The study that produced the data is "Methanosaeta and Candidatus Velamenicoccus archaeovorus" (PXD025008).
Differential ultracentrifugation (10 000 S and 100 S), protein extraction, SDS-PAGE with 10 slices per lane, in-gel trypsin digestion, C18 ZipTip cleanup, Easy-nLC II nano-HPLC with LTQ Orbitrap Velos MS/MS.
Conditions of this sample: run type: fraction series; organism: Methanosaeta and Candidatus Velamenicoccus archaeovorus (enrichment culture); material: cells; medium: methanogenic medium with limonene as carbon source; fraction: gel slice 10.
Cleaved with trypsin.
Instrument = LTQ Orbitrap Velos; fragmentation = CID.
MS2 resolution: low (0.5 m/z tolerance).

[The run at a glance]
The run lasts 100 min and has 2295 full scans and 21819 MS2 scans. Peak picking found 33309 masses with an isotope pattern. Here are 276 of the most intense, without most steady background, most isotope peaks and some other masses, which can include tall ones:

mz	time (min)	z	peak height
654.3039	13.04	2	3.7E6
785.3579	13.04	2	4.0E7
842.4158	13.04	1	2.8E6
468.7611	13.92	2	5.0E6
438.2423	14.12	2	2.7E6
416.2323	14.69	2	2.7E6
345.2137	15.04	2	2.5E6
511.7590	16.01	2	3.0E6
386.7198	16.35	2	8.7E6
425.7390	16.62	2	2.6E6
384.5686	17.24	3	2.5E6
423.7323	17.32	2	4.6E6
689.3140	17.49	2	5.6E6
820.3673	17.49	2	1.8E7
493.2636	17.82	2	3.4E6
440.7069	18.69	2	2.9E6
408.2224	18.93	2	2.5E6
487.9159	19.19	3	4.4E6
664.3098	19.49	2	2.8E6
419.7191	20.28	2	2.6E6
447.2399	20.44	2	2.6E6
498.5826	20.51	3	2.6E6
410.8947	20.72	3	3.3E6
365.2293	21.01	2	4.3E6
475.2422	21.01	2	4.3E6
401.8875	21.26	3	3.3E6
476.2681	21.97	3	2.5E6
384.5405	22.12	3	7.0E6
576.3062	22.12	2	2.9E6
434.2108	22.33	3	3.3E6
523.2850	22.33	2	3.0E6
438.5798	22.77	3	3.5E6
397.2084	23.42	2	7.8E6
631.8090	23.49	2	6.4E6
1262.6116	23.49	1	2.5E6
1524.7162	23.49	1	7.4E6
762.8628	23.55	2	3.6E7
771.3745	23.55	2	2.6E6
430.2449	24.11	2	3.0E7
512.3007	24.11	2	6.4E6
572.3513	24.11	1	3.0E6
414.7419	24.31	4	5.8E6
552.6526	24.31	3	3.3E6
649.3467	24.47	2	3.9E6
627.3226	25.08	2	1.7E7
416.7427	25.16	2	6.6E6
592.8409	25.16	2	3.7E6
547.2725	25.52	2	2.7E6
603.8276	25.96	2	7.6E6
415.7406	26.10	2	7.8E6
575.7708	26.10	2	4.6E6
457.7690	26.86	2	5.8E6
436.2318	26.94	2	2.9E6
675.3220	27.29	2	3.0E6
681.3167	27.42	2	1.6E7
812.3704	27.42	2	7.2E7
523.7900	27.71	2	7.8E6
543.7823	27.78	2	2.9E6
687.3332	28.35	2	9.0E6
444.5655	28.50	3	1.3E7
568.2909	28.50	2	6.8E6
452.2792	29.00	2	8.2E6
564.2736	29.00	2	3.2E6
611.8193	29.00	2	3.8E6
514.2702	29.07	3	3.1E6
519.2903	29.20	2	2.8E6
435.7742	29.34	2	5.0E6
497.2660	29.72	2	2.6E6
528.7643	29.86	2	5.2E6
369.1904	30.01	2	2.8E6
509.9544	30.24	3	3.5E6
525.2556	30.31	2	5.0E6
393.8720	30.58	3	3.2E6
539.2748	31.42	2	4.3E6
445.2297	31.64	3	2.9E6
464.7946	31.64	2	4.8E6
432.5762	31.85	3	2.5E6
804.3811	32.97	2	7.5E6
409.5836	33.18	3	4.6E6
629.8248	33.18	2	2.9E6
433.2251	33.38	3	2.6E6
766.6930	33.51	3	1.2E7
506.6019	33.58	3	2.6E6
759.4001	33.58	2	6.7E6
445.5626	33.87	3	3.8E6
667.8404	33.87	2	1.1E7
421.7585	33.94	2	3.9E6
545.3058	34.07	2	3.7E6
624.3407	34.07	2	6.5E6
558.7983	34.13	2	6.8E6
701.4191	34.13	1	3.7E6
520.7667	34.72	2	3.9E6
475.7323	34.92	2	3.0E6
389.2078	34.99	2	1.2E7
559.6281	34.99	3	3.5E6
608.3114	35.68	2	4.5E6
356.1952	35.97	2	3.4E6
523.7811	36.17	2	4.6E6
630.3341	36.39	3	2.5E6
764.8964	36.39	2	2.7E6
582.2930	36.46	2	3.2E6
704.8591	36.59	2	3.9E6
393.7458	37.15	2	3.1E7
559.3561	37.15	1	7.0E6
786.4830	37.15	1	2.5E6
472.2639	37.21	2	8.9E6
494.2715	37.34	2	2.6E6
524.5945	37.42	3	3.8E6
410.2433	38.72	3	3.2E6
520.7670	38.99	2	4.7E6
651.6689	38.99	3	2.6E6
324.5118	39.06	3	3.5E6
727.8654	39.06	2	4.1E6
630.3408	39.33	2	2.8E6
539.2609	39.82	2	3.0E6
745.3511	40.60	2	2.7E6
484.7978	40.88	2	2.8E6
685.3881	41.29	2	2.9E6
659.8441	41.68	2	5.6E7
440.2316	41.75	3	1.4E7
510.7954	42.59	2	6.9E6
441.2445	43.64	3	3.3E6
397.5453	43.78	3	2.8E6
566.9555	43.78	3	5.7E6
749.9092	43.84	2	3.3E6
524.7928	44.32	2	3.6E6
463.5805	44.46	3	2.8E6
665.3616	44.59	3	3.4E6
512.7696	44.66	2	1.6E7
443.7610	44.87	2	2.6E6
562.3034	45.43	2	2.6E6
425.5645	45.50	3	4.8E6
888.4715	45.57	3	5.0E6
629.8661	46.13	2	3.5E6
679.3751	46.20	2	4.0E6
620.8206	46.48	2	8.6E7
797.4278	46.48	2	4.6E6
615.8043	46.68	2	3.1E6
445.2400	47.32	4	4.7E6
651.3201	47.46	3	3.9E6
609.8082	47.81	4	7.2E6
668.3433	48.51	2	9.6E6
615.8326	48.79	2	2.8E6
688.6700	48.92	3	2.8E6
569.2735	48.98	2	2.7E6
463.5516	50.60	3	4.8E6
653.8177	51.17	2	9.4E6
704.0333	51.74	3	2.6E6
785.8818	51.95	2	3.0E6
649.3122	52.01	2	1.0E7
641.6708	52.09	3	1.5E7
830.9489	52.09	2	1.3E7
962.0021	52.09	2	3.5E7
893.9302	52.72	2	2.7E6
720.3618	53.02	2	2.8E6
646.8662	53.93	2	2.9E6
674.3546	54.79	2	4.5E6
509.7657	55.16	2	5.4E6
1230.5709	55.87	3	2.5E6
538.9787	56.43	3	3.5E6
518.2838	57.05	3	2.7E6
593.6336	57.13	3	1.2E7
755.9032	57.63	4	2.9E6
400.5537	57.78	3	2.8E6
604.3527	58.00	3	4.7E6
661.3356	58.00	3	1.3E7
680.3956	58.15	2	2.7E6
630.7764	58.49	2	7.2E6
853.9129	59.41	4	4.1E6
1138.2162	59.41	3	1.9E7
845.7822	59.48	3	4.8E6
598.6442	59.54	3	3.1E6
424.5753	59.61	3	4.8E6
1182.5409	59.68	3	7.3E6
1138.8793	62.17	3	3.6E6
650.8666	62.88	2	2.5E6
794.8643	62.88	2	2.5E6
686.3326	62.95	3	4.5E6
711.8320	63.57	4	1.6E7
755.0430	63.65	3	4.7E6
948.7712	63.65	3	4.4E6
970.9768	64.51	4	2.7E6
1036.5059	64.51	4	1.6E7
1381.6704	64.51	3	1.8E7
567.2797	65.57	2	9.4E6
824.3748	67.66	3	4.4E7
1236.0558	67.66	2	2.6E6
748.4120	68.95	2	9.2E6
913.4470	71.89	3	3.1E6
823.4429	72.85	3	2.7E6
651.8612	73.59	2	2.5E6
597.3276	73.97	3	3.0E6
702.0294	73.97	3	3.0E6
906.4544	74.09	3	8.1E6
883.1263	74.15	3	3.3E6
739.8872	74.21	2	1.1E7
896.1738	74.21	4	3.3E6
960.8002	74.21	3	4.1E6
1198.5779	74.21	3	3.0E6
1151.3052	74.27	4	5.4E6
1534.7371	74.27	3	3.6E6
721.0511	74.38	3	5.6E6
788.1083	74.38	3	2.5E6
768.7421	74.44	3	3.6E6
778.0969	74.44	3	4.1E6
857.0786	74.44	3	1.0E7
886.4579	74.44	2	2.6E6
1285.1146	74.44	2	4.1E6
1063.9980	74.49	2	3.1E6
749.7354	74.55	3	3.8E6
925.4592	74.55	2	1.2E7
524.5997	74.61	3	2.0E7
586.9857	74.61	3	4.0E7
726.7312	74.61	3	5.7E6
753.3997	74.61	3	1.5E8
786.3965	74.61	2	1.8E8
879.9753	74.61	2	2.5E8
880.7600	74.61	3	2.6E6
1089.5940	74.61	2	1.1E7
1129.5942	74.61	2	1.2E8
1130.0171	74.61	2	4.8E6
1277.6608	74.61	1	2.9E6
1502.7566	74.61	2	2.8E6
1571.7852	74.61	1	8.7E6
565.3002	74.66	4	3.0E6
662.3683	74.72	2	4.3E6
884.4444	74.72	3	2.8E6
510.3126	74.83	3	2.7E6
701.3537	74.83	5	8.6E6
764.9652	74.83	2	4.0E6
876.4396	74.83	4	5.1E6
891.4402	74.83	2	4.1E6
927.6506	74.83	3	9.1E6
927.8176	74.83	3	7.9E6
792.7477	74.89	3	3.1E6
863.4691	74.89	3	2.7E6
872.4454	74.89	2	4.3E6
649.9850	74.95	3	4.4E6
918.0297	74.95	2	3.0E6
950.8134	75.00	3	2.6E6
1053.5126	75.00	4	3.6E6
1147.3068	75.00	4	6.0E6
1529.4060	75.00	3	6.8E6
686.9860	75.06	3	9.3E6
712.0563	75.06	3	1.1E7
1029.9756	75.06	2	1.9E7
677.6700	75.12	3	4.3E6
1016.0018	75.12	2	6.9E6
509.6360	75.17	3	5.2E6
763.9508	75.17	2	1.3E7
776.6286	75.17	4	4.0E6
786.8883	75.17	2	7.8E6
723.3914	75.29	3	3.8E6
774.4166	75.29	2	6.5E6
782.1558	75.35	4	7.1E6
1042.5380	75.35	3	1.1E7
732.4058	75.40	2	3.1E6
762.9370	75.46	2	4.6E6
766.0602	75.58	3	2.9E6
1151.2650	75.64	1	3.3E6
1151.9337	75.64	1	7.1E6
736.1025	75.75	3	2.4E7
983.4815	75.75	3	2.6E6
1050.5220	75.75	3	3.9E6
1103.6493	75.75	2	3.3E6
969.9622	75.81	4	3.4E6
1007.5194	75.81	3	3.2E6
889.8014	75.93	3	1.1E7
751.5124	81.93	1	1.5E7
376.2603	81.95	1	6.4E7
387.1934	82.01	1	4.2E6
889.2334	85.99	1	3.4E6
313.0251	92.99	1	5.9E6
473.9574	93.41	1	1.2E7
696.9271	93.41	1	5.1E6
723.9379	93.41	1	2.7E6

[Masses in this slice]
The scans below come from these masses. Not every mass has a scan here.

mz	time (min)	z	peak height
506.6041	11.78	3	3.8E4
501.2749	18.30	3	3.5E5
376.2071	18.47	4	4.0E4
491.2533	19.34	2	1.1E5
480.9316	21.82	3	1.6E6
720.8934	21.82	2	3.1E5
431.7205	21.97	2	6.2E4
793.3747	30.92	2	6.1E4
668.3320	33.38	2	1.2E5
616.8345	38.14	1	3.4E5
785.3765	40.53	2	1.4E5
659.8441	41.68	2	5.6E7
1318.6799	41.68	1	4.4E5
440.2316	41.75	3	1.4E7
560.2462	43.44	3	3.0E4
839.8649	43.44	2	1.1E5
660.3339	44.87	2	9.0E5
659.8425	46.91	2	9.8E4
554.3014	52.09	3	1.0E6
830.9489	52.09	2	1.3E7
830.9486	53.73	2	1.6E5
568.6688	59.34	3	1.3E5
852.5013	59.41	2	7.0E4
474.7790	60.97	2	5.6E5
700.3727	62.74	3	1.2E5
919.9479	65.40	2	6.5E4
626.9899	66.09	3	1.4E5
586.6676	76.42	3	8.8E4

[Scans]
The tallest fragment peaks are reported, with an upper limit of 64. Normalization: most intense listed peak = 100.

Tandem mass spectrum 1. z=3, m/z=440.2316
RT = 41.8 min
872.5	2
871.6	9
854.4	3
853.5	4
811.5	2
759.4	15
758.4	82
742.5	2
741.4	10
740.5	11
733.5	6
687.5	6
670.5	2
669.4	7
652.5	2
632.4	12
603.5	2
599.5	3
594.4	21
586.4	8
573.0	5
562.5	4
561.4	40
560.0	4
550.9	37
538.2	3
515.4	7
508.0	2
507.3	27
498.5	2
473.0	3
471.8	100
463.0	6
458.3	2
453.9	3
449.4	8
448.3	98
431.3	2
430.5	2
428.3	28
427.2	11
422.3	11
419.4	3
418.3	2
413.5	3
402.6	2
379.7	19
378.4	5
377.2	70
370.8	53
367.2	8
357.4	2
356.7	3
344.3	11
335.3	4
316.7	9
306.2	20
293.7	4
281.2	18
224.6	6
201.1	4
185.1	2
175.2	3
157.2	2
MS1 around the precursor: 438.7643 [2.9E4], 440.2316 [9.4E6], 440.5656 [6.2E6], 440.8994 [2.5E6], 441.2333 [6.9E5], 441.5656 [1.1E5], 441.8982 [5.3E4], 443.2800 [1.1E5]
Matches:
- LSANEATAIAAMR, confident
Fragment annotation: [(175.2, "y1"), (201.1, "b2"), (281.2, "y5++"), (293.7, "b6++"), (306.2, "y2"), (316.7, "y6++"), (344.3, "b7++"), (367.2, "y7++"), (370.8, "b8-H2O++"), (377.2, "y3"), (378.4, "y3 isotope"), (379.7, "b8++"), (448.3, "y4"), (449.4, "y4 isotope"), (471.8, "b10++"), (507.3, "b11++"), (550.9, "y11-H2O++"), (560.0, "y11++"), (561.4, "y5"), (562.5, "y5 isotope"), (573.0, "b12++"), (586.4, "b6"), (594.4, "y12-H2O++"), (603.5, "y12++"), (632.4, "y6"), (687.5, "b7"), (733.5, "y7"), (740.5, "b8-H2O"), (758.4, "b8"), (759.4, "b8 isotope"), (853.5, "b9-H2O"), (871.6, "b9"), (872.5, "b9 isotope")]

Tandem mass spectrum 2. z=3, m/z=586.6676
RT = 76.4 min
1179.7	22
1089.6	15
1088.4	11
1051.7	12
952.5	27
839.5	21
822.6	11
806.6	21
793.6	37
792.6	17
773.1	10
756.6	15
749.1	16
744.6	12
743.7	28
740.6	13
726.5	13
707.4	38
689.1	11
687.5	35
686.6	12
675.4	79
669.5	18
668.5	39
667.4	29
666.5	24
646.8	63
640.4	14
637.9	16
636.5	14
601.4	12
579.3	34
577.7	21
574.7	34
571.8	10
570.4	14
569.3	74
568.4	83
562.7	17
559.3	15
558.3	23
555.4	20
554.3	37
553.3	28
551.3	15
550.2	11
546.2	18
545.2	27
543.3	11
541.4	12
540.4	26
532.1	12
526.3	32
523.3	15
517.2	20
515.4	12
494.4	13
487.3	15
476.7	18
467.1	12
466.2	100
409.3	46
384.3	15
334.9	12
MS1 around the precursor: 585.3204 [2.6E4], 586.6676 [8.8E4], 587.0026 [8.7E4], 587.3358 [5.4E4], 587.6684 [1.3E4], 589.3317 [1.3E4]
Matches:
- VNGGLVGEILVQLGFSR, confident
Fragment annotation: [(409.3, "y3"), (466.2, "y4"), (467.1, "y4 isotope"), (523.3, "b6-NH3"), (526.3, "b11++"), (540.4, "b6"), (541.4, "b6 isotope"), (579.3, "y5"), (637.9, "b13-H2O++"), (646.8, "b13++"), (666.5, "b14-H2O++"), (675.4, "b14++"), (707.4, "y6"), (726.5, "b8"), (749.1, "b15++"), (773.1, "y15++"), (792.6, "b16++"), (806.6, "y7"), (839.5, "b9"), (952.5, "b10"), (1051.7, "b11"), (1179.7, "b12")]

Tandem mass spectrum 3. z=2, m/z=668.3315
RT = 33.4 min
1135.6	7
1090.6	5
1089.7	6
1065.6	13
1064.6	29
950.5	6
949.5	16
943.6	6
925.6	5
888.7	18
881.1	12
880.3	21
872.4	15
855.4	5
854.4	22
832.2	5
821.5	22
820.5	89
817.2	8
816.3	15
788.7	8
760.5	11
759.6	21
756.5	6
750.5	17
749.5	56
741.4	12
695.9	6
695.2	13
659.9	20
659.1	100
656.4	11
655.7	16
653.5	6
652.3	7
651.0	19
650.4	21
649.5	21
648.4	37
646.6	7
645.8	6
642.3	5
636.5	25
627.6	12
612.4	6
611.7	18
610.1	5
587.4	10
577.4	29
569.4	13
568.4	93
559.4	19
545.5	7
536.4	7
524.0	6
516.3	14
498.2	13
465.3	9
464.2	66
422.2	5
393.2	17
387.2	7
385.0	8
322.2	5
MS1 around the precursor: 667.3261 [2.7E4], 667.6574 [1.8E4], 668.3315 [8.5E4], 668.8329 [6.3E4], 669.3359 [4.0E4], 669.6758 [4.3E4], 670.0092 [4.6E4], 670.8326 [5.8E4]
Matches:
- LSAN[Deamidated]EATAIAAM[Oxidation]R, confident
Fragment annotation: [(322.2, "y2"), (387.2, "b4"), (393.2, "y3"), (464.2, "y4"), (465.3, "y4 isotope"), (498.2, "b5-H2O"), (516.3, "b5"), (568.4, "y11++"), (577.4, "y5"), (587.4, "b6"), (648.4, "y6"), (659.1, "precursor-H2O++"), (741.4, "b8-H2O"), (749.5, "y7"), (750.5, "y7 isotope"), (820.5, "y8"), (821.5, "y8 isotope"), (854.4, "b9-H2O"), (872.4, "b9"), (925.6, "b10-H2O"), (943.6, "b10"), (949.5, "y9"), (950.5, "y9 isotope"), (1064.6, "y10"), (1065.6, "y10 isotope"), (1135.6, "y11")]

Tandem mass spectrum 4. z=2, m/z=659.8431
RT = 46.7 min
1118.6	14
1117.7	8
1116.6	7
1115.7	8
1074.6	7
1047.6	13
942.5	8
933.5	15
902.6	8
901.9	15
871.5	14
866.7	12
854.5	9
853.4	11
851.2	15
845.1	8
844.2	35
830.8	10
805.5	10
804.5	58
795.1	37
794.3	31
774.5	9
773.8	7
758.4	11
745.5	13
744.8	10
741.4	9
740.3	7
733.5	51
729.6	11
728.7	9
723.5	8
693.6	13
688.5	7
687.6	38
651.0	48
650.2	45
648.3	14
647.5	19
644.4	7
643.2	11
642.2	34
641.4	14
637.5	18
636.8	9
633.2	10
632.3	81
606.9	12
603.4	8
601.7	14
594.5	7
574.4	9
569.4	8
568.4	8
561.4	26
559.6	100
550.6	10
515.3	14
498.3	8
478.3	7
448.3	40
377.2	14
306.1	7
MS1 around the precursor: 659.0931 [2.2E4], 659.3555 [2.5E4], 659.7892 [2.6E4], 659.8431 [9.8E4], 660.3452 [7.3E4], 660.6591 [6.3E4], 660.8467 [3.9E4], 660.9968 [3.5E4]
Same neutral mass as scan 1, in a different charge state, but 5 min later. Recurring here: scan 1's b9, y2, y3, y4, y5, y6, y7 and y12++.
Matches:
- LSANEATAIAAMR, confident
Fragment annotation: [(306.1, "y2"), (377.2, "y3"), (448.3, "y4"), (498.3, "b5-NH3"), (515.3, "b5"), (561.4, "y5"), (569.4, "b6-NH3"), (594.5, "y12-H2O++"), (603.4, "y12++"), (632.3, "y6"), (633.2, "y6 isotope"), (651.0, "precursor-H2O++"), (733.5, "y7"), (740.3, "b8-H2O"), (741.4, "b8-NH3"), (758.4, "b8"), (804.5, "y8"), (805.5, "y8 isotope"), (871.5, "b9"), (933.5, "y9"), (942.5, "b10"), (1047.6, "y10"), (1118.6, "y11")]

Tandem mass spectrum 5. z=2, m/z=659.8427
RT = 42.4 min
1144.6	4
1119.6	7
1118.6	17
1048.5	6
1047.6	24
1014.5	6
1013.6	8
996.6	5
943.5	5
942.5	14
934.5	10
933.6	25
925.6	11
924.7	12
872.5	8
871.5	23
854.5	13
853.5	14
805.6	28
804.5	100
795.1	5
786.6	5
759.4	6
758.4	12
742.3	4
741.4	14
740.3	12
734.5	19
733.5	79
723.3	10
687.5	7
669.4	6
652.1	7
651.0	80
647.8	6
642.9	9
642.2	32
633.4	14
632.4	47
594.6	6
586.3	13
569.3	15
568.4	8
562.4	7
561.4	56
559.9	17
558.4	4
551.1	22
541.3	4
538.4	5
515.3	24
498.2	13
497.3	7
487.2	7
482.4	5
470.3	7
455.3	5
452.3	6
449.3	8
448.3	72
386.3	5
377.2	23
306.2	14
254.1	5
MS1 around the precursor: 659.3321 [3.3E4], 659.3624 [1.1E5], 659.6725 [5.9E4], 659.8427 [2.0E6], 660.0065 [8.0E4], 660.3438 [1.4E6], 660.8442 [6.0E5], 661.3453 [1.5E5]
The same precursor as scan 4, but 4 min earlier. The peaks in common include scan 4's y4, y5, y6, y7, y8, y9, y10 and y11.
Matches:
- LSANEATAIAAMR, confident
Fragment annotation: [(254.1, "b3-H2O"), (306.2, "y2"), (377.2, "y3"), (386.3, "b4"), (448.3, "y4"), (449.3, "y4 isotope"), (487.2, "a5"), (497.3, "b5-H2O"), (498.2, "b5-NH3"), (515.3, "b5"), (558.4, "a6"), (559.9, "y11++"), (561.4, "y5"), (562.4, "y5 isotope"), (568.4, "b6-H2O"), (569.3, "b6-NH3"), (586.3, "b6"), (632.4, "y6"), (633.4, "y6 isotope"), (651.0, "precursor-H2O++"), (669.4, "b7-H2O"), (687.5, "b7"), (733.5, "y7"), (734.5, "y7 isotope"), (740.3, "b8-H2O"), (741.4, "b8-NH3"), (742.3, "b8-NH3 isotope"), (758.4, "b8"), (759.4, "b8 isotope"), (804.5, "y8"), (805.6, "y8 isotope"), (853.5, "b9-H2O"), (871.5, "b9"), (872.5, "b9 isotope"), (933.6, "y9"), (934.5, "y9 isotope"), (942.5, "b10"), (943.5, "b10 isotope"), (996.6, "b11-NH3"), (1013.6, "b11"), (1014.5, "b11 isotope"), (1047.6, "y10"), (1048.5, "y10 isotope"), (1118.6, "y11"), (1119.6, "y11 isotope"), (1144.6, "b12")]

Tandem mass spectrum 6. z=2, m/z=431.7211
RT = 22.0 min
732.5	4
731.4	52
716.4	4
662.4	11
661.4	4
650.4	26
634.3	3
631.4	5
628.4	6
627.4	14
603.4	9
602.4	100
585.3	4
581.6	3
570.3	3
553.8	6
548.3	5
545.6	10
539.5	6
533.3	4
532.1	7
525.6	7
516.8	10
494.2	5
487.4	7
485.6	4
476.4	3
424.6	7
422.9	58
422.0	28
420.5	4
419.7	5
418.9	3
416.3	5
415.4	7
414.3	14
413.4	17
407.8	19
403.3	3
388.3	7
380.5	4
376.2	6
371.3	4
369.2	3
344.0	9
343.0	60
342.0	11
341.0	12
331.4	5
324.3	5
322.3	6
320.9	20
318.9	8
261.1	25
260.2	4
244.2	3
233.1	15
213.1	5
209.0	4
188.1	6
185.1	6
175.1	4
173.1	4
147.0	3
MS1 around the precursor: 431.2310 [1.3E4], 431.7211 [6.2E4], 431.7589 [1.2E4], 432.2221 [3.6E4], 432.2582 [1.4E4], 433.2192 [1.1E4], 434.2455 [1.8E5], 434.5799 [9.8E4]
Matches:
- MEDLNLK, likely
Fragment annotation: [(233.1, "a2"), (260.2, "y2"), (261.1, "b2"), (376.2, "b3"), (422.9, "precursor-H2O++"), (487.4, "y4"), (602.4, "y5"), (716.4, "b6"), (731.4, "y6"), (732.5, "y6 isotope")]

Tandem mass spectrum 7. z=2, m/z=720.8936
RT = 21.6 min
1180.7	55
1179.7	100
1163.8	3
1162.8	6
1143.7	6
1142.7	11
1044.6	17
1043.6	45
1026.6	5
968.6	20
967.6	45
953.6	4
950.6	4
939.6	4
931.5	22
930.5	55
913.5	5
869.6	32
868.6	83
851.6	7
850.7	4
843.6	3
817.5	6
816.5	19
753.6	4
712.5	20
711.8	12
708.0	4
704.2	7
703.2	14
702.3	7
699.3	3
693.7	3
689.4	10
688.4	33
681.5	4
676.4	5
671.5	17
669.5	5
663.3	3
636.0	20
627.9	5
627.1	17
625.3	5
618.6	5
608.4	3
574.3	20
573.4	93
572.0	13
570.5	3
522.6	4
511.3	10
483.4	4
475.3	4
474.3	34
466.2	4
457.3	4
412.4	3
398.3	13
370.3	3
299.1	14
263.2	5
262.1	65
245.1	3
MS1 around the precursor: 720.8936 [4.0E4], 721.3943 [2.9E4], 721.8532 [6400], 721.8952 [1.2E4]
Matches:
- VAQVINKDVPDSR, confident
Fragment annotation: [(245.1, "y2-NH3"), (262.1, "y2"), (299.1, "b3"), (370.3, "a4"), (398.3, "b4"), (474.3, "y4"), (475.3, "y4 isotope"), (483.4, "a5"), (511.3, "b5"), (572.0, "y10++"), (573.4, "y5"), (574.3, "y5 isotope"), (608.4, "b6-NH3"), (625.3, "b6"), (636.0, "y11++"), (671.5, "y12++"), (688.4, "y6"), (689.4, "y6 isotope"), (711.8, "precursor-H2O++"), (753.6, "b7"), (816.5, "y7"), (817.5, "y7 isotope"), (851.6, "b8-NH3"), (868.6, "b8"), (869.6, "b8 isotope"), (913.5, "y8-NH3"), (930.5, "y8"), (931.5, "y8 isotope"), (939.6, "a9"), (950.6, "b9-NH3"), (967.6, "b9"), (968.6, "b9 isotope"), (1026.6, "y9-NH3"), (1043.6, "y9"), (1044.6, "y9 isotope"), (1142.7, "y10"), (1143.7, "y10 isotope"), (1162.8, "b11-NH3"), (1163.8, "b11-NH3 isotope"), (1179.7, "b11"), (1180.7, "b11 isotope")]

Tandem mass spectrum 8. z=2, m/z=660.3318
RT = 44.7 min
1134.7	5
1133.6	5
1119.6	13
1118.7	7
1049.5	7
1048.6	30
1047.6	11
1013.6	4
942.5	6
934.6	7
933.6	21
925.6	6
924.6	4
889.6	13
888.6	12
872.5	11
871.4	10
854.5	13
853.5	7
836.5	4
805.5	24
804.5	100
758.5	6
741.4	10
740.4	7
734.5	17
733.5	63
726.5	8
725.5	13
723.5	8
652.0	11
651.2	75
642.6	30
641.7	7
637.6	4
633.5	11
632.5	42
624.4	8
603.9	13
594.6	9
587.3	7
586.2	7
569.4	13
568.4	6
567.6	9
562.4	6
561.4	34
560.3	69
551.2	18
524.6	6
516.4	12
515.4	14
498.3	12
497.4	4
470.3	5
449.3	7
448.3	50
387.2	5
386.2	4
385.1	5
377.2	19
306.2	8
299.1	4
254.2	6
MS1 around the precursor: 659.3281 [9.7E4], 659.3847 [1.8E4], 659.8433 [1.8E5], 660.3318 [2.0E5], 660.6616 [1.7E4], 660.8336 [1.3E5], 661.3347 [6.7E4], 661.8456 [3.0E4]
Relative to scan 1, this peptide measures about 0.98 Da heavier. Recurring here: scan 1's y2, y3, y4, y5, y6, y7, y11++ and y12++.
Matches:
- LSAN[Deamidated]EATAIAAMR, likely
- LSANEATAIAAMR via the M+1 peak, unlikely
Fragment annotation, assuming the first: [(254.2, "b3-H2O"), (306.2, "y2"), (377.2, "y3"), (387.2, "b4"), (448.3, "y4"), (449.3, "y4 isotope"), (498.3, "b5-H2O"), (560.3, "y11++"), (561.4, "y5"), (562.4, "y5 isotope"), (569.4, "b6-H2O"), (603.9, "y12++"), (632.5, "y6"), (633.5, "y6 isotope"), (651.2, "precursor-H2O++"), (733.5, "y7"), (734.5, "y7 isotope"), (741.4, "b8-H2O"), (804.5, "y8"), (805.5, "y8 isotope"), (854.5, "b9-H2O"), (872.5, "b9"), (925.6, "b10-H2O"), (933.6, "y9"), (934.6, "y9 isotope"), (1048.6, "y10"), (1049.5, "y10 isotope"), (1119.6, "y11")]

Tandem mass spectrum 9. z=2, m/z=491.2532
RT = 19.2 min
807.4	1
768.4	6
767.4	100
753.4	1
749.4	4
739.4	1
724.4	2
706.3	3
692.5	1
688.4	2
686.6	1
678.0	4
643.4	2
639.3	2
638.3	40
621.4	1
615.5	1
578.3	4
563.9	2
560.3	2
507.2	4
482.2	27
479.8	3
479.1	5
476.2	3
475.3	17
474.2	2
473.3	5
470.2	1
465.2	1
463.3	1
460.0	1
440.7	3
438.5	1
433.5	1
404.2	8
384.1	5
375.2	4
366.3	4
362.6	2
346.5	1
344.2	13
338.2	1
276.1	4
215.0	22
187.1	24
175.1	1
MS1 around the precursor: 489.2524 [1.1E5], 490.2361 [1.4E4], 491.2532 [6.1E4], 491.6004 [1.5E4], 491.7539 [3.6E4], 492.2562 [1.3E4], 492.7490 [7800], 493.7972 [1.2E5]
Matches:
- TLEYAQTR, confident
Fragment annotation: [(187.1, "a2"), (215.0, "b2"), (276.1, "y2"), (344.2, "b3"), (384.1, "y6++"), (404.2, "y3"), (440.7, "y7++"), (475.3, "y4"), (476.2, "y4 isotope"), (482.2, "precursor-H2O++"), (507.2, "b4"), (560.3, "b5-H2O"), (578.3, "b5"), (638.3, "y5"), (639.3, "y5 isotope"), (706.3, "b6"), (749.4, "y6-H2O"), (767.4, "y6"), (768.4, "y6 isotope"), (807.4, "b7")]

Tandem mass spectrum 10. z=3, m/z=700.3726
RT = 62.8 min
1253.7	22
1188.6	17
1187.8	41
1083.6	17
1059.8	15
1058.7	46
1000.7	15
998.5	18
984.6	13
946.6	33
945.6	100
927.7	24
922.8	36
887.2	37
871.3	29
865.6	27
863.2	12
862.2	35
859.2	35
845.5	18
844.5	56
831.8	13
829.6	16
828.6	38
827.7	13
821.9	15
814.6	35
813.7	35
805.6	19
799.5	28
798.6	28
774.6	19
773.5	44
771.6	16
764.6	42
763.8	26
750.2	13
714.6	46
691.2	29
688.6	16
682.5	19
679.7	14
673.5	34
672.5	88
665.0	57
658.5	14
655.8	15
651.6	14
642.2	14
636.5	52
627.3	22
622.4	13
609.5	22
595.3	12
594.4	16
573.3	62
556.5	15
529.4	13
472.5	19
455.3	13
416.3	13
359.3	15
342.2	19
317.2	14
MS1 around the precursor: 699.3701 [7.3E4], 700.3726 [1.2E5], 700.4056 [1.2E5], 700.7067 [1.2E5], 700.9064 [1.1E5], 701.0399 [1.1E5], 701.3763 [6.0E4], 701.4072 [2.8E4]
Matches:
- VGVAFGSHGWSGEGVVTLIAR, confident
Fragment annotation: [(342.2, "y3-NH3"), (359.3, "y3"), (455.3, "y4-NH3"), (472.5, "y4"), (573.3, "y5"), (627.3, "b13-H2O++"), (636.5, "b13++"), (655.8, "b14-H2O++"), (665.0, "b14++"), (672.5, "y6"), (673.5, "y6 isotope"), (714.6, "b15++"), (763.8, "b16++"), (771.6, "y7"), (813.7, "y16++"), (814.6, "b17++"), (828.6, "y8"), (829.6, "y8 isotope"), (862.2, "b18-H2O++"), (871.3, "b18++"), (887.2, "y17++"), (922.8, "y18++"), (927.7, "b19++"), (998.5, "b10"), (1000.7, "y20++")]

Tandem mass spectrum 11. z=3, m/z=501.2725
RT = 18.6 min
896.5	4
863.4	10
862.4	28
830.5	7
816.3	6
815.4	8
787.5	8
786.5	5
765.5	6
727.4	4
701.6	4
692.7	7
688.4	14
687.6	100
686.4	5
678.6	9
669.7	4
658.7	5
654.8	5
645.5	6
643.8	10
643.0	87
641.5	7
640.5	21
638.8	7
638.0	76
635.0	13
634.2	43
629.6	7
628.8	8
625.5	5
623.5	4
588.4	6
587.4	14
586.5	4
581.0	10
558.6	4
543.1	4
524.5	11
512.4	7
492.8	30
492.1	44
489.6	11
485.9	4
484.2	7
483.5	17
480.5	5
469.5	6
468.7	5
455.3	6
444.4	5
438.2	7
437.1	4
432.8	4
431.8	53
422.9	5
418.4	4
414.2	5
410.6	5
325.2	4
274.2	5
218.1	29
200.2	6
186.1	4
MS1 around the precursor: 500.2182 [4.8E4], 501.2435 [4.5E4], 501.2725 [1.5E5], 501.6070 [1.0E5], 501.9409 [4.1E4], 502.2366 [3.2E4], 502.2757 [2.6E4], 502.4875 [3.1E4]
Matches:
- KVNLGKPMSEAEAK, confident
Fragment annotation: [(218.1, "y2"), (418.4, "y4"), (431.8, "y8++"), (455.3, "b4"), (512.4, "b5"), (524.5, "y10++"), (581.0, "y11++"), (634.2, "y6"), (638.0, "y12++"), (640.5, "b6"), (641.5, "b6 isotope"), (643.0, "b12++"), (678.6, "b13++ or y13-H2O++"), (687.6, "y13++"), (765.5, "y7"), (862.4, "y8"), (863.4, "y8 isotope")]

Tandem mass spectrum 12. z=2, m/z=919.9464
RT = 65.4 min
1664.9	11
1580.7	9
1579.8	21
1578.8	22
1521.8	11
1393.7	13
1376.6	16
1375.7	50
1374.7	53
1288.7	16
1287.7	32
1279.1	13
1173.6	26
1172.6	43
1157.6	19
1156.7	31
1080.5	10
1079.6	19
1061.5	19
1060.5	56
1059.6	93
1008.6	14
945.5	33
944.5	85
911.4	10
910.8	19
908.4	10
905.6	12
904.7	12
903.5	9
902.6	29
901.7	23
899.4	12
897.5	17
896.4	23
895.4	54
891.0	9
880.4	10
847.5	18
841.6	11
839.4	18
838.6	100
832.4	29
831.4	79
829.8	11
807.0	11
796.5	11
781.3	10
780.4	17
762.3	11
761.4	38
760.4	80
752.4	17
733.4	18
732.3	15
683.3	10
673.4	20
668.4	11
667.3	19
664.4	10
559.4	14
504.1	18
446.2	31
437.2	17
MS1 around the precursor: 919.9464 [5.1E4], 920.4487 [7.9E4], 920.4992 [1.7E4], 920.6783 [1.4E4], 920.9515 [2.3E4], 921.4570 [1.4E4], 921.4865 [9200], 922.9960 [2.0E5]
Matches:
- YPGFSDIDLASNIGVDR, confident
Fragment annotation: [(437.2, "a4"), (446.2, "y4"), (559.4, "y5"), (667.3, "b6"), (668.4, "b6 isotope"), (673.4, "y6"), (752.4, "a7 or y14-H2O++"), (760.4, "y7"), (761.4, "y7 isotope"), (780.4, "b7"), (781.3, "b7 isotope"), (831.4, "y8"), (832.4, "y8 isotope"), (838.6, "y16++"), (895.4, "b8"), (896.4, "b8 isotope"), (944.5, "y9"), (945.5, "y9 isotope"), (1008.6, "b9"), (1059.6, "y10"), (1060.5, "y10 isotope"), (1079.6, "b10"), (1080.5, "b10 isotope"), (1172.6, "y11"), (1173.6, "y11 isotope"), (1287.7, "y12"), (1288.7, "y12 isotope"), (1374.7, "y13"), (1375.7, "y13 isotope"), (1393.7, "b13"), (1521.8, "y14"), (1578.8, "y15"), (1579.8, "y15 isotope"), (1664.9, "b16")]

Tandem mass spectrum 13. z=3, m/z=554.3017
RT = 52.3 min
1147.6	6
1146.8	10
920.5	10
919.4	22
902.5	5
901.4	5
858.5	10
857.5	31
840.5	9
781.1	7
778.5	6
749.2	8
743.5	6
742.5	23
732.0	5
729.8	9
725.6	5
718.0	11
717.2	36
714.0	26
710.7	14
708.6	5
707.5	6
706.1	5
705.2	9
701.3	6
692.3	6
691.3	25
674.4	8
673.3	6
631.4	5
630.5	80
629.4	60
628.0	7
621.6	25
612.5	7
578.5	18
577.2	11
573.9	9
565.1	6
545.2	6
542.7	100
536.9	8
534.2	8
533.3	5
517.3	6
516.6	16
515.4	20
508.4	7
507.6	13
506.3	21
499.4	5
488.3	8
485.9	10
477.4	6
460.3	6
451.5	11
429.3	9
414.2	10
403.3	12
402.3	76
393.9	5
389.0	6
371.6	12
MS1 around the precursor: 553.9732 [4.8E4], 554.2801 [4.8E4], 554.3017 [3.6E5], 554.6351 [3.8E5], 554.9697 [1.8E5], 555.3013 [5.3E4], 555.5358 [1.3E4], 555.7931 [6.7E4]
Matches:
- YATAVANLDLNLPSAK, confident
Fragment annotation: [(393.9, "b8-H2O++"), (402.3, "y4"), (403.3, "y4 isotope"), (429.3, "y8++"), (451.5, "b9-H2O++"), (460.3, "b9++"), (485.9, "y9++"), (488.3, "b5-H2O"), (506.3, "b5"), (515.4, "y5"), (542.7, "y10++"), (573.9, "b11++"), (577.2, "b6"), (578.5, "y11++"), (621.6, "b12-H2O++"), (628.0, "y12++"), (629.4, "y6"), (630.5, "b12++"), (673.3, "b7-H2O"), (674.4, "b7-NH3"), (691.3, "b7"), (692.3, "b7 isotope"), (714.0, "y14++"), (742.5, "y7"), (743.5, "y7 isotope"), (840.5, "y8-NH3"), (857.5, "y8"), (858.5, "y8 isotope"), (919.4, "b9"), (920.5, "b9 isotope")]

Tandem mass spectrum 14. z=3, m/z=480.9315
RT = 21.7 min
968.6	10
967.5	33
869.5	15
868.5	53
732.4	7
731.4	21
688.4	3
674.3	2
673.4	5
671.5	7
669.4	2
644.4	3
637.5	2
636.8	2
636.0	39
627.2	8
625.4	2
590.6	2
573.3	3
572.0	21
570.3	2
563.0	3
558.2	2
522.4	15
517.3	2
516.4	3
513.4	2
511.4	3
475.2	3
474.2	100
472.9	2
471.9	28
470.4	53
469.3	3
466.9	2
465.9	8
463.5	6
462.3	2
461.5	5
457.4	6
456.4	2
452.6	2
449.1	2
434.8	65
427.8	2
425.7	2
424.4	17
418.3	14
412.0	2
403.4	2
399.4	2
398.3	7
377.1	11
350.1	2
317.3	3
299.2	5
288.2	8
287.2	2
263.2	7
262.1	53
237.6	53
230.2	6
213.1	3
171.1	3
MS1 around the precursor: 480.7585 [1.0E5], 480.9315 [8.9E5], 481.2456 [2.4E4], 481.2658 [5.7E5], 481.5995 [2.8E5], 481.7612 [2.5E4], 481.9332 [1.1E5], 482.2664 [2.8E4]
The same neutral mass as scan 7, at another charge and at about the same time. The peaks in common include scan 7's b9, y2, y4, y5, y6, y10++, y11++ and y12++.
Matches:
- VAQVINKDVPDSR, confident
Fragment annotation: [(171.1, "b2"), (237.6, "y4++"), (262.1, "y2"), (287.2, "y5++"), (299.2, "b3"), (377.1, "y3 or b7++"), (398.3, "b4"), (399.4, "b4 isotope"), (418.3, "y11-H2O+++"), (424.4, "y11+++"), (434.8, "b8++"), (465.9, "y8++"), (474.2, "y4"), (475.2, "y4 isotope"), (511.4, "b5"), (522.4, "y9++"), (572.0, "y10++"), (573.3, "y5"), (625.4, "b6"), (636.0, "y11++"), (671.5, "y12++"), (688.4, "y6"), (868.5, "b8"), (869.5, "b8 isotope"), (967.5, "b9"), (968.6, "b9 isotope")]

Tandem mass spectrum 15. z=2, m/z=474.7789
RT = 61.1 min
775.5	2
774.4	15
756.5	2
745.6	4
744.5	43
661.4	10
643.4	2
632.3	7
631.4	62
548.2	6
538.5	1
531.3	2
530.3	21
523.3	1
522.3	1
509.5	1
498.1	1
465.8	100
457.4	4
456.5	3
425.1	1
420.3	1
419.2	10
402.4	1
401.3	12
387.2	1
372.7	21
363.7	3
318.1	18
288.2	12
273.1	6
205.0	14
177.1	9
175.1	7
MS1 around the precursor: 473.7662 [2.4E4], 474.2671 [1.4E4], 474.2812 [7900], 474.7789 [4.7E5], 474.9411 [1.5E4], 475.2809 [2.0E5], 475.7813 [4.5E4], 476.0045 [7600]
Matches:
- GFLTELIR, confident
Fragment annotation: [(175.1, "y1"), (177.1, "a2"), (205.0, "b2"), (288.2, "y2"), (318.1, "b3"), (363.7, "y6-H2O++"), (372.7, "y6++"), (401.3, "y3"), (402.4, "y3 isotope"), (419.2, "b4"), (420.3, "b4 isotope"), (465.8, "precursor-H2O++"), (530.3, "y4"), (531.3, "y4 isotope"), (548.2, "b5"), (631.4, "y5"), (632.3, "y5 isotope"), (643.4, "b6-H2O"), (661.4, "b6"), (744.5, "y6"), (745.6, "y6 isotope"), (774.4, "b7"), (775.5, "b7 isotope")]

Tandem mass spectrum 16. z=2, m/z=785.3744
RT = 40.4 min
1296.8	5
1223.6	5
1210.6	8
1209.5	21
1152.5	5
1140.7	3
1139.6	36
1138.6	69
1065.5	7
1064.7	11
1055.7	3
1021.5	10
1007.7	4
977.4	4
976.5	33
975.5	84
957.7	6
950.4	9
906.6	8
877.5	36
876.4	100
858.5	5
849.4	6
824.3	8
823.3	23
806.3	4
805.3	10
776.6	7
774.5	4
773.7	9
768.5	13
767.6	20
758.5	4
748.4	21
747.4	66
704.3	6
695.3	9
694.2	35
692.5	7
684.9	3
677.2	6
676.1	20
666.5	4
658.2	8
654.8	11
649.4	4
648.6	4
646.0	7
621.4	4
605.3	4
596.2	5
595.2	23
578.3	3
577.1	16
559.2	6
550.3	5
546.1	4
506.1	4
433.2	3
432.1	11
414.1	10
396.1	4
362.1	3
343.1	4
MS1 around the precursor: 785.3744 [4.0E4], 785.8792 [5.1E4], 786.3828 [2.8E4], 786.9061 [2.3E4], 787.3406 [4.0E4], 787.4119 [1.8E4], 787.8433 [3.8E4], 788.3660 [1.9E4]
Matches:
- DASSAYVEPTMATVK, confident
Fragment annotation: [(343.1, "b4-H2O"), (414.1, "b5-H2O"), (432.1, "b5"), (433.2, "b5 isotope"), (577.1, "b6-H2O"), (578.3, "b6-H2O isotope"), (595.2, "b6"), (596.2, "b6 isotope"), (605.3, "y11++"), (692.5, "y13++"), (694.2, "b7"), (695.3, "b7 isotope"), (747.4, "y7"), (748.4, "y7 isotope"), (805.3, "b8-H2O"), (806.3, "b8-H2O isotope"), (823.3, "b8"), (824.3, "b8 isotope"), (858.5, "y8-H2O"), (876.4, "y8"), (877.5, "y8 isotope"), (975.5, "y9"), (976.5, "y9 isotope"), (1021.5, "b10"), (1138.6, "y10"), (1139.6, "y10 isotope"), (1152.5, "b11"), (1209.5, "y11"), (1210.6, "y11 isotope"), (1223.6, "b12")]

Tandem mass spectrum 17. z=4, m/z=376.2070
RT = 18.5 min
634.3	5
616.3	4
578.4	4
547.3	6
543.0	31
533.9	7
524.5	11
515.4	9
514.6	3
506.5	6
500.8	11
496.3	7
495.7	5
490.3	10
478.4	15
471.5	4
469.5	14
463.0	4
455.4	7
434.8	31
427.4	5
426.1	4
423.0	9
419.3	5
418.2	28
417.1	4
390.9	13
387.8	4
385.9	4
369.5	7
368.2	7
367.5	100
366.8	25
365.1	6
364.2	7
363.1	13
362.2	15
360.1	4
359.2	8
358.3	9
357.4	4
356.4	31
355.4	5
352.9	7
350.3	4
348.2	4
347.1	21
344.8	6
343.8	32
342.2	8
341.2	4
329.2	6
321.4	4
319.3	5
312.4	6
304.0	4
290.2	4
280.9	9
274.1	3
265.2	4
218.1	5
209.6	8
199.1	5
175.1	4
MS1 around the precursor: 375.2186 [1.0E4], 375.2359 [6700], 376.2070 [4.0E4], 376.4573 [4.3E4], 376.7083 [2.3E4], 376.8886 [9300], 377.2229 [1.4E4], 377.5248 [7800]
Same neutral mass as scan 11, at another charge and at about the same time. Shared peaks include scan 11's b4, y2, y4, y6 and y10++.
Matches:
- KVNLGKPMSEAEAK, confident
Fragment annotation: [(218.1, "y2"), (342.2, "b3"), (347.1, "y3"), (418.2, "y4"), (419.3, "y4 isotope"), (434.8, "b8++"), (455.4, "b4"), (469.5, "b9-H2O++"), (478.4, "b9++"), (515.4, "y10-H2O++"), (524.5, "y10++"), (543.0, "b10++"), (547.3, "y5"), (634.3, "y6")]

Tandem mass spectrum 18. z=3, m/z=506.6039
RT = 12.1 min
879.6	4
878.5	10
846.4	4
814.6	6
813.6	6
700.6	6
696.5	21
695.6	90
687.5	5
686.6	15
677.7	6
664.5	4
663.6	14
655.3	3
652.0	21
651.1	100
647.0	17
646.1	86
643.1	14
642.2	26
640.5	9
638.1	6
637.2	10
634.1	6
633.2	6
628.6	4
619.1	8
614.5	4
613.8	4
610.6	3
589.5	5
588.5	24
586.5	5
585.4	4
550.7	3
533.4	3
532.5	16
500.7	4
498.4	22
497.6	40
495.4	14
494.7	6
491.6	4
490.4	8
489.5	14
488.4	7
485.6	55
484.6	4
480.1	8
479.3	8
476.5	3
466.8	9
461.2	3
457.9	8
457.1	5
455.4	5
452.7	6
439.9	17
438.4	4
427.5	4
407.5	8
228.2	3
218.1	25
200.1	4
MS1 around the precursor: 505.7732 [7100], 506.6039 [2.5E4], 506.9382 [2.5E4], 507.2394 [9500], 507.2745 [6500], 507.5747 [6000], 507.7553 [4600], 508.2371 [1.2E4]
Against scan 17, the neutral mass is about 15.99 Da heavier. The peaks in common include that scan's b4 and y2. Moved by the same mass, divided by the ion's charge: that scan's y10++ to 532.5.
Matches:
- KVNLGKPM[Oxidation]SEAEAK, confident
Fragment annotation: [(218.1, "y2"), (438.4, "b4-NH3"), (439.9, "y8++"), (455.4, "b4"), (532.5, "y10++"), (586.5, "b11++"), (640.5, "b6"), (646.1, "y12++"), (651.1, "b12++"), (686.6, "b13++ or y13-H2O++"), (695.6, "y13++"), (878.5, "y8"), (879.6, "y8 isotope")]

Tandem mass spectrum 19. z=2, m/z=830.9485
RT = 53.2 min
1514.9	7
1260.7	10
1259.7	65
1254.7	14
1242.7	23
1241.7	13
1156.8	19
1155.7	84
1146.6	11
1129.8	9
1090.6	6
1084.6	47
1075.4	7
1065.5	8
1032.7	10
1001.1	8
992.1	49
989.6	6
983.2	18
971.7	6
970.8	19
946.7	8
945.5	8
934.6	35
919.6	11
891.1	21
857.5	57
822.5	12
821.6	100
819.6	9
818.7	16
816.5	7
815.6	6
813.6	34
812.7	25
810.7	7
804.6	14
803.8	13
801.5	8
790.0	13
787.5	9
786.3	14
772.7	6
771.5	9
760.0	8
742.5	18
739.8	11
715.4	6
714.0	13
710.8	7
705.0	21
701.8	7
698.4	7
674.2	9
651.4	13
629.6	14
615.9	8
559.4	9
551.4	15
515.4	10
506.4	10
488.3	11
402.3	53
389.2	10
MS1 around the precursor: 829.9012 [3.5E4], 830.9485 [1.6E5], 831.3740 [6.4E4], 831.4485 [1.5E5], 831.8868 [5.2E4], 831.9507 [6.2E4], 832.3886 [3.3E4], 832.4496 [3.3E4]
The same neutral mass as scan 13, at another charge. Recurring here: scan 13's b5, b9, y4, y5, y6, y7, y8 and y14++.
Matches:
- YATAVANLDLNLPSAK, confident
Fragment annotation: [(389.2, "b4-H2O"), (402.3, "y4"), (488.3, "b5-H2O"), (506.4, "b5"), (515.4, "y5"), (559.4, "b6-H2O"), (629.6, "y6"), (714.0, "y14++"), (742.5, "y7"), (787.5, "b8-NH3"), (804.6, "b8"), (821.6, "precursor-H2O++"), (857.5, "y8"), (919.6, "b9"), (1032.7, "b10"), (1084.6, "y10"), (1146.6, "b11"), (1155.7, "y11"), (1156.8, "y11 isotope"), (1241.7, "b12-H2O"), (1242.7, "b12-NH3"), (1254.7, "y12"), (1259.7, "b12"), (1260.7, "b12 isotope"), (1514.9, "b15")]

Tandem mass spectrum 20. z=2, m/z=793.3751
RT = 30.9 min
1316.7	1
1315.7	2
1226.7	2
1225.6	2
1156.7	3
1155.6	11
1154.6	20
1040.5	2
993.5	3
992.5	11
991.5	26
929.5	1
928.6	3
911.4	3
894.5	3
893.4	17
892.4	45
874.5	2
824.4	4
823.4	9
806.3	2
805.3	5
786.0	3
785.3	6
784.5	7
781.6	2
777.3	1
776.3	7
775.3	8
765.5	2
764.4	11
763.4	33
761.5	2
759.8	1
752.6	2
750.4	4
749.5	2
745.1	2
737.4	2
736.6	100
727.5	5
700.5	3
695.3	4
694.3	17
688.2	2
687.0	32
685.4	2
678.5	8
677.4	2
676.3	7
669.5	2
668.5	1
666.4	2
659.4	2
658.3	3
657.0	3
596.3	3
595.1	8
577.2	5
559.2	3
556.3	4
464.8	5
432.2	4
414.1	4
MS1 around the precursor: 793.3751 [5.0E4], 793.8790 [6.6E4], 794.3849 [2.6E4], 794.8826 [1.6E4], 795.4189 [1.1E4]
Compared with scan 16, the neutral mass is about 16.00 Da heavier. Shared peaks include that scan's b5, b6, b7 and b8. Shifted by that mass: scan 16's y7 to 763.4, y8 to 892.4, y9 to 991.5, y10 to 1154.6, y11 to 1225.6.
Matches:
- DASSAYVEPTM[Oxidation]ATVK, confident
Fragment annotation: [(414.1, "b5-H2O"), (432.2, "b5"), (577.2, "b6-H2O"), (595.1, "b6"), (657.0, "y12++"), (666.4, "y6"), (676.3, "b7-H2O"), (677.4, "b7-H2O isotope"), (694.3, "b7"), (695.3, "b7 isotope"), (763.4, "y7"), (764.4, "y7 isotope"), (784.5, "precursor-H2O++"), (805.3, "b8-H2O"), (823.4, "b8"), (824.4, "b8 isotope"), (874.5, "y8-H2O"), (892.4, "y8"), (893.4, "y8 isotope"), (991.5, "y9"), (992.5, "y9 isotope"), (1154.6, "y10"), (1155.6, "y10 isotope"), (1225.6, "y11"), (1226.7, "y11 isotope")]

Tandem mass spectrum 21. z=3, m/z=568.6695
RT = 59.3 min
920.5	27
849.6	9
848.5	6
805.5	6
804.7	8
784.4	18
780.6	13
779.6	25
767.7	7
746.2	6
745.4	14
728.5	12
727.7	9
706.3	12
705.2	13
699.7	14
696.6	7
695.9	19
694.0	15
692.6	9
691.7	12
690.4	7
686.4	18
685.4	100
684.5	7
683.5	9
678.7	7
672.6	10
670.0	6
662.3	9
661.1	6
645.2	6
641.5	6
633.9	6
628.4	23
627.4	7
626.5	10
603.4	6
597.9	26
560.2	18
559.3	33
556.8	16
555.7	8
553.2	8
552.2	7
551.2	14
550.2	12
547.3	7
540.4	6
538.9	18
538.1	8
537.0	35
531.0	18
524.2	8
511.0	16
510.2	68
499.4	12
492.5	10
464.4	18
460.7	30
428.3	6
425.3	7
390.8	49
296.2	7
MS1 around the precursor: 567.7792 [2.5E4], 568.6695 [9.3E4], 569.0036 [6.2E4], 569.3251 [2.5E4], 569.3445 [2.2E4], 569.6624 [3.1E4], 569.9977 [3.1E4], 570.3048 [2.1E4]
Matches:
- ITVPVPIEAVGEPVGVK, confident
Fragment annotation: [(296.2, "b3-H2O"), (425.3, "b8++"), (428.3, "y9++"), (460.7, "b9++"), (499.4, "y5"), (510.2, "b5 or b10++"), (538.9, "b11++"), (597.9, "y12++"), (603.4, "b12++"), (628.4, "y6"), (685.4, "y7"), (686.4, "y7 isotope"), (695.9, "y14++"), (745.4, "y15++"), (779.6, "b16++"), (784.4, "y8"), (849.6, "b8"), (920.5, "b9")]

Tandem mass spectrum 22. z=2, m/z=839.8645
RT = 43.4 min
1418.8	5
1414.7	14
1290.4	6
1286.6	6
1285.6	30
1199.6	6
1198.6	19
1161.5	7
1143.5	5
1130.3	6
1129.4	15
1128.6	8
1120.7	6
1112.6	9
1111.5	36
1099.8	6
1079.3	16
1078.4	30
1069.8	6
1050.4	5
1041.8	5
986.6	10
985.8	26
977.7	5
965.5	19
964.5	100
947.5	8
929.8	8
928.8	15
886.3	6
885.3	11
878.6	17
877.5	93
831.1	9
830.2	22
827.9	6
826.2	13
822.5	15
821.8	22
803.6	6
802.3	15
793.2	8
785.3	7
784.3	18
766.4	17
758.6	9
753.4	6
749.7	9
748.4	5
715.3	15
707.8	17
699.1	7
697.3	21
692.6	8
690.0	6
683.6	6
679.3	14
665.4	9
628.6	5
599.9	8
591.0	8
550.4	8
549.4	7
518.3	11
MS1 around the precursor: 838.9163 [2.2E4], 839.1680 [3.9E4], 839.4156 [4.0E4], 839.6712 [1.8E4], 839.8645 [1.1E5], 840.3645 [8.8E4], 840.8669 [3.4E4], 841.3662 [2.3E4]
Matches:
- TYESSFSPDFEQNK, confident
Fragment annotation: [(518.3, "y4"), (550.4, "b5-H2O"), (599.9, "y10++"), (665.4, "y5"), (697.3, "b6-H2O"), (707.8, "y12++"), (715.3, "b6"), (784.3, "b7-H2O"), (785.3, "b7-H2O isotope"), (802.3, "b7"), (877.5, "y7"), (878.6, "y7 isotope"), (947.5, "y8-NH3"), (964.5, "y8"), (965.5, "y8 isotope"), (1111.5, "y9"), (1112.6, "y9 isotope"), (1143.5, "b10-H2O"), (1161.5, "b10"), (1198.6, "y10"), (1199.6, "y10 isotope"), (1285.6, "y11"), (1286.6, "y11 isotope"), (1414.7, "y12"), (1418.8, "b12")]

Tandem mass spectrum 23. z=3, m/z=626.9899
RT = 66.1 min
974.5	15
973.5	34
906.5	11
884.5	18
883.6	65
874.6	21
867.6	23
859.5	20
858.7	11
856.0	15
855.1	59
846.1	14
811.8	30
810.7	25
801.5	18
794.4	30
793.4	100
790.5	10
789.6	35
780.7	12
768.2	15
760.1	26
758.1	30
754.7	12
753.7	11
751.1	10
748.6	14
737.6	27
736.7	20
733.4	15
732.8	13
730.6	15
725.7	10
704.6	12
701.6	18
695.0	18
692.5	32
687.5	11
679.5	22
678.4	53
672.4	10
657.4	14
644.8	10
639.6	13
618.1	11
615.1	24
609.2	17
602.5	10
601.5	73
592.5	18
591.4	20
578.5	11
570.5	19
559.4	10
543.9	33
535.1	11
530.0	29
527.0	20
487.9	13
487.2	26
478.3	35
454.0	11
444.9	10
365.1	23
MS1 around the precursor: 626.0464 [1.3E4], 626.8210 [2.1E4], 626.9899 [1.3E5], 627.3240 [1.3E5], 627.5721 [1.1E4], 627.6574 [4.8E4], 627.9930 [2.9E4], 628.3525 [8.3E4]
Matches:
- LGMLKEEGDLDSILSMK, confident
Fragment annotation: [(365.1, "y3"), (454.0, "y8++"), (478.3, "y4"), (487.2, "b9++"), (543.9, "b10++"), (591.4, "y5"), (601.5, "b11++"), (644.8, "b12++"), (672.4, "b6"), (678.4, "y6"), (679.5, "y6 isotope"), (692.5, "b13-H2O++"), (701.6, "b13++"), (732.8, "y13++"), (758.1, "b14++"), (789.6, "y14++"), (793.4, "y7"), (794.4, "y7 isotope"), (801.5, "b15++ or b7"), (855.1, "y15++"), (883.6, "y16++"), (906.5, "y8"), (973.5, "b9"), (974.5, "b9 isotope")]

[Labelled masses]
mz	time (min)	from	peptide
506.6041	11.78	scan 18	KVNLGKPM[Oxidation]SEAEAK
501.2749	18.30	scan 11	KVNLGKPMSEAEAK
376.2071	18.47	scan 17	KVNLGKPMSEAEAK
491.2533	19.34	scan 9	TLEYAQTR
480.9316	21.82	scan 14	VAQVINKDVPDSR
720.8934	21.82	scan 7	VAQVINKDVPDSR
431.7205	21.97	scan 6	MEDLNLK (uncertain)
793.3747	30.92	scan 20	DASSAYVEPTM[Oxidation]ATVK
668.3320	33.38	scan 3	LSAN[Deamidated]EATAIAAM[Oxidation]R
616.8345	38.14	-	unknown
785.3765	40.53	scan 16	DASSAYVEPTMATVK
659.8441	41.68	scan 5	LSANEATAIAAMR
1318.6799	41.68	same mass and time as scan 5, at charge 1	LSANEATAIAAMR
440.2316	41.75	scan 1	LSANEATAIAAMR
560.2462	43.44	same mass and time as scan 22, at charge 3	TYESSFSPDFEQNK
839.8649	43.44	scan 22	TYESSFSPDFEQNK
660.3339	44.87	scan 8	LSAN[Deamidated]EATAIAAMR (uncertain)
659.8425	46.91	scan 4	LSANEATAIAAMR
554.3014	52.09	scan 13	YATAVANLDLNLPSAK
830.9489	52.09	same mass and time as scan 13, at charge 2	YATAVANLDLNLPSAK
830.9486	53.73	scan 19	YATAVANLDLNLPSAK
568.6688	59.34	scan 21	ITVPVPIEAVGEPVGVK
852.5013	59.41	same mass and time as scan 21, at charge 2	ITVPVPIEAVGEPVGVK
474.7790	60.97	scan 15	GFLTELIR
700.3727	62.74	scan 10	VGVAFGSHGWSGEGVVTLIAR
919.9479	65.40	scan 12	YPGFSDIDLASNIGVDR
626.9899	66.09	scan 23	LGMLKEEGDLDSILSMK
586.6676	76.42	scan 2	VNGGLVGEILVQLGFSR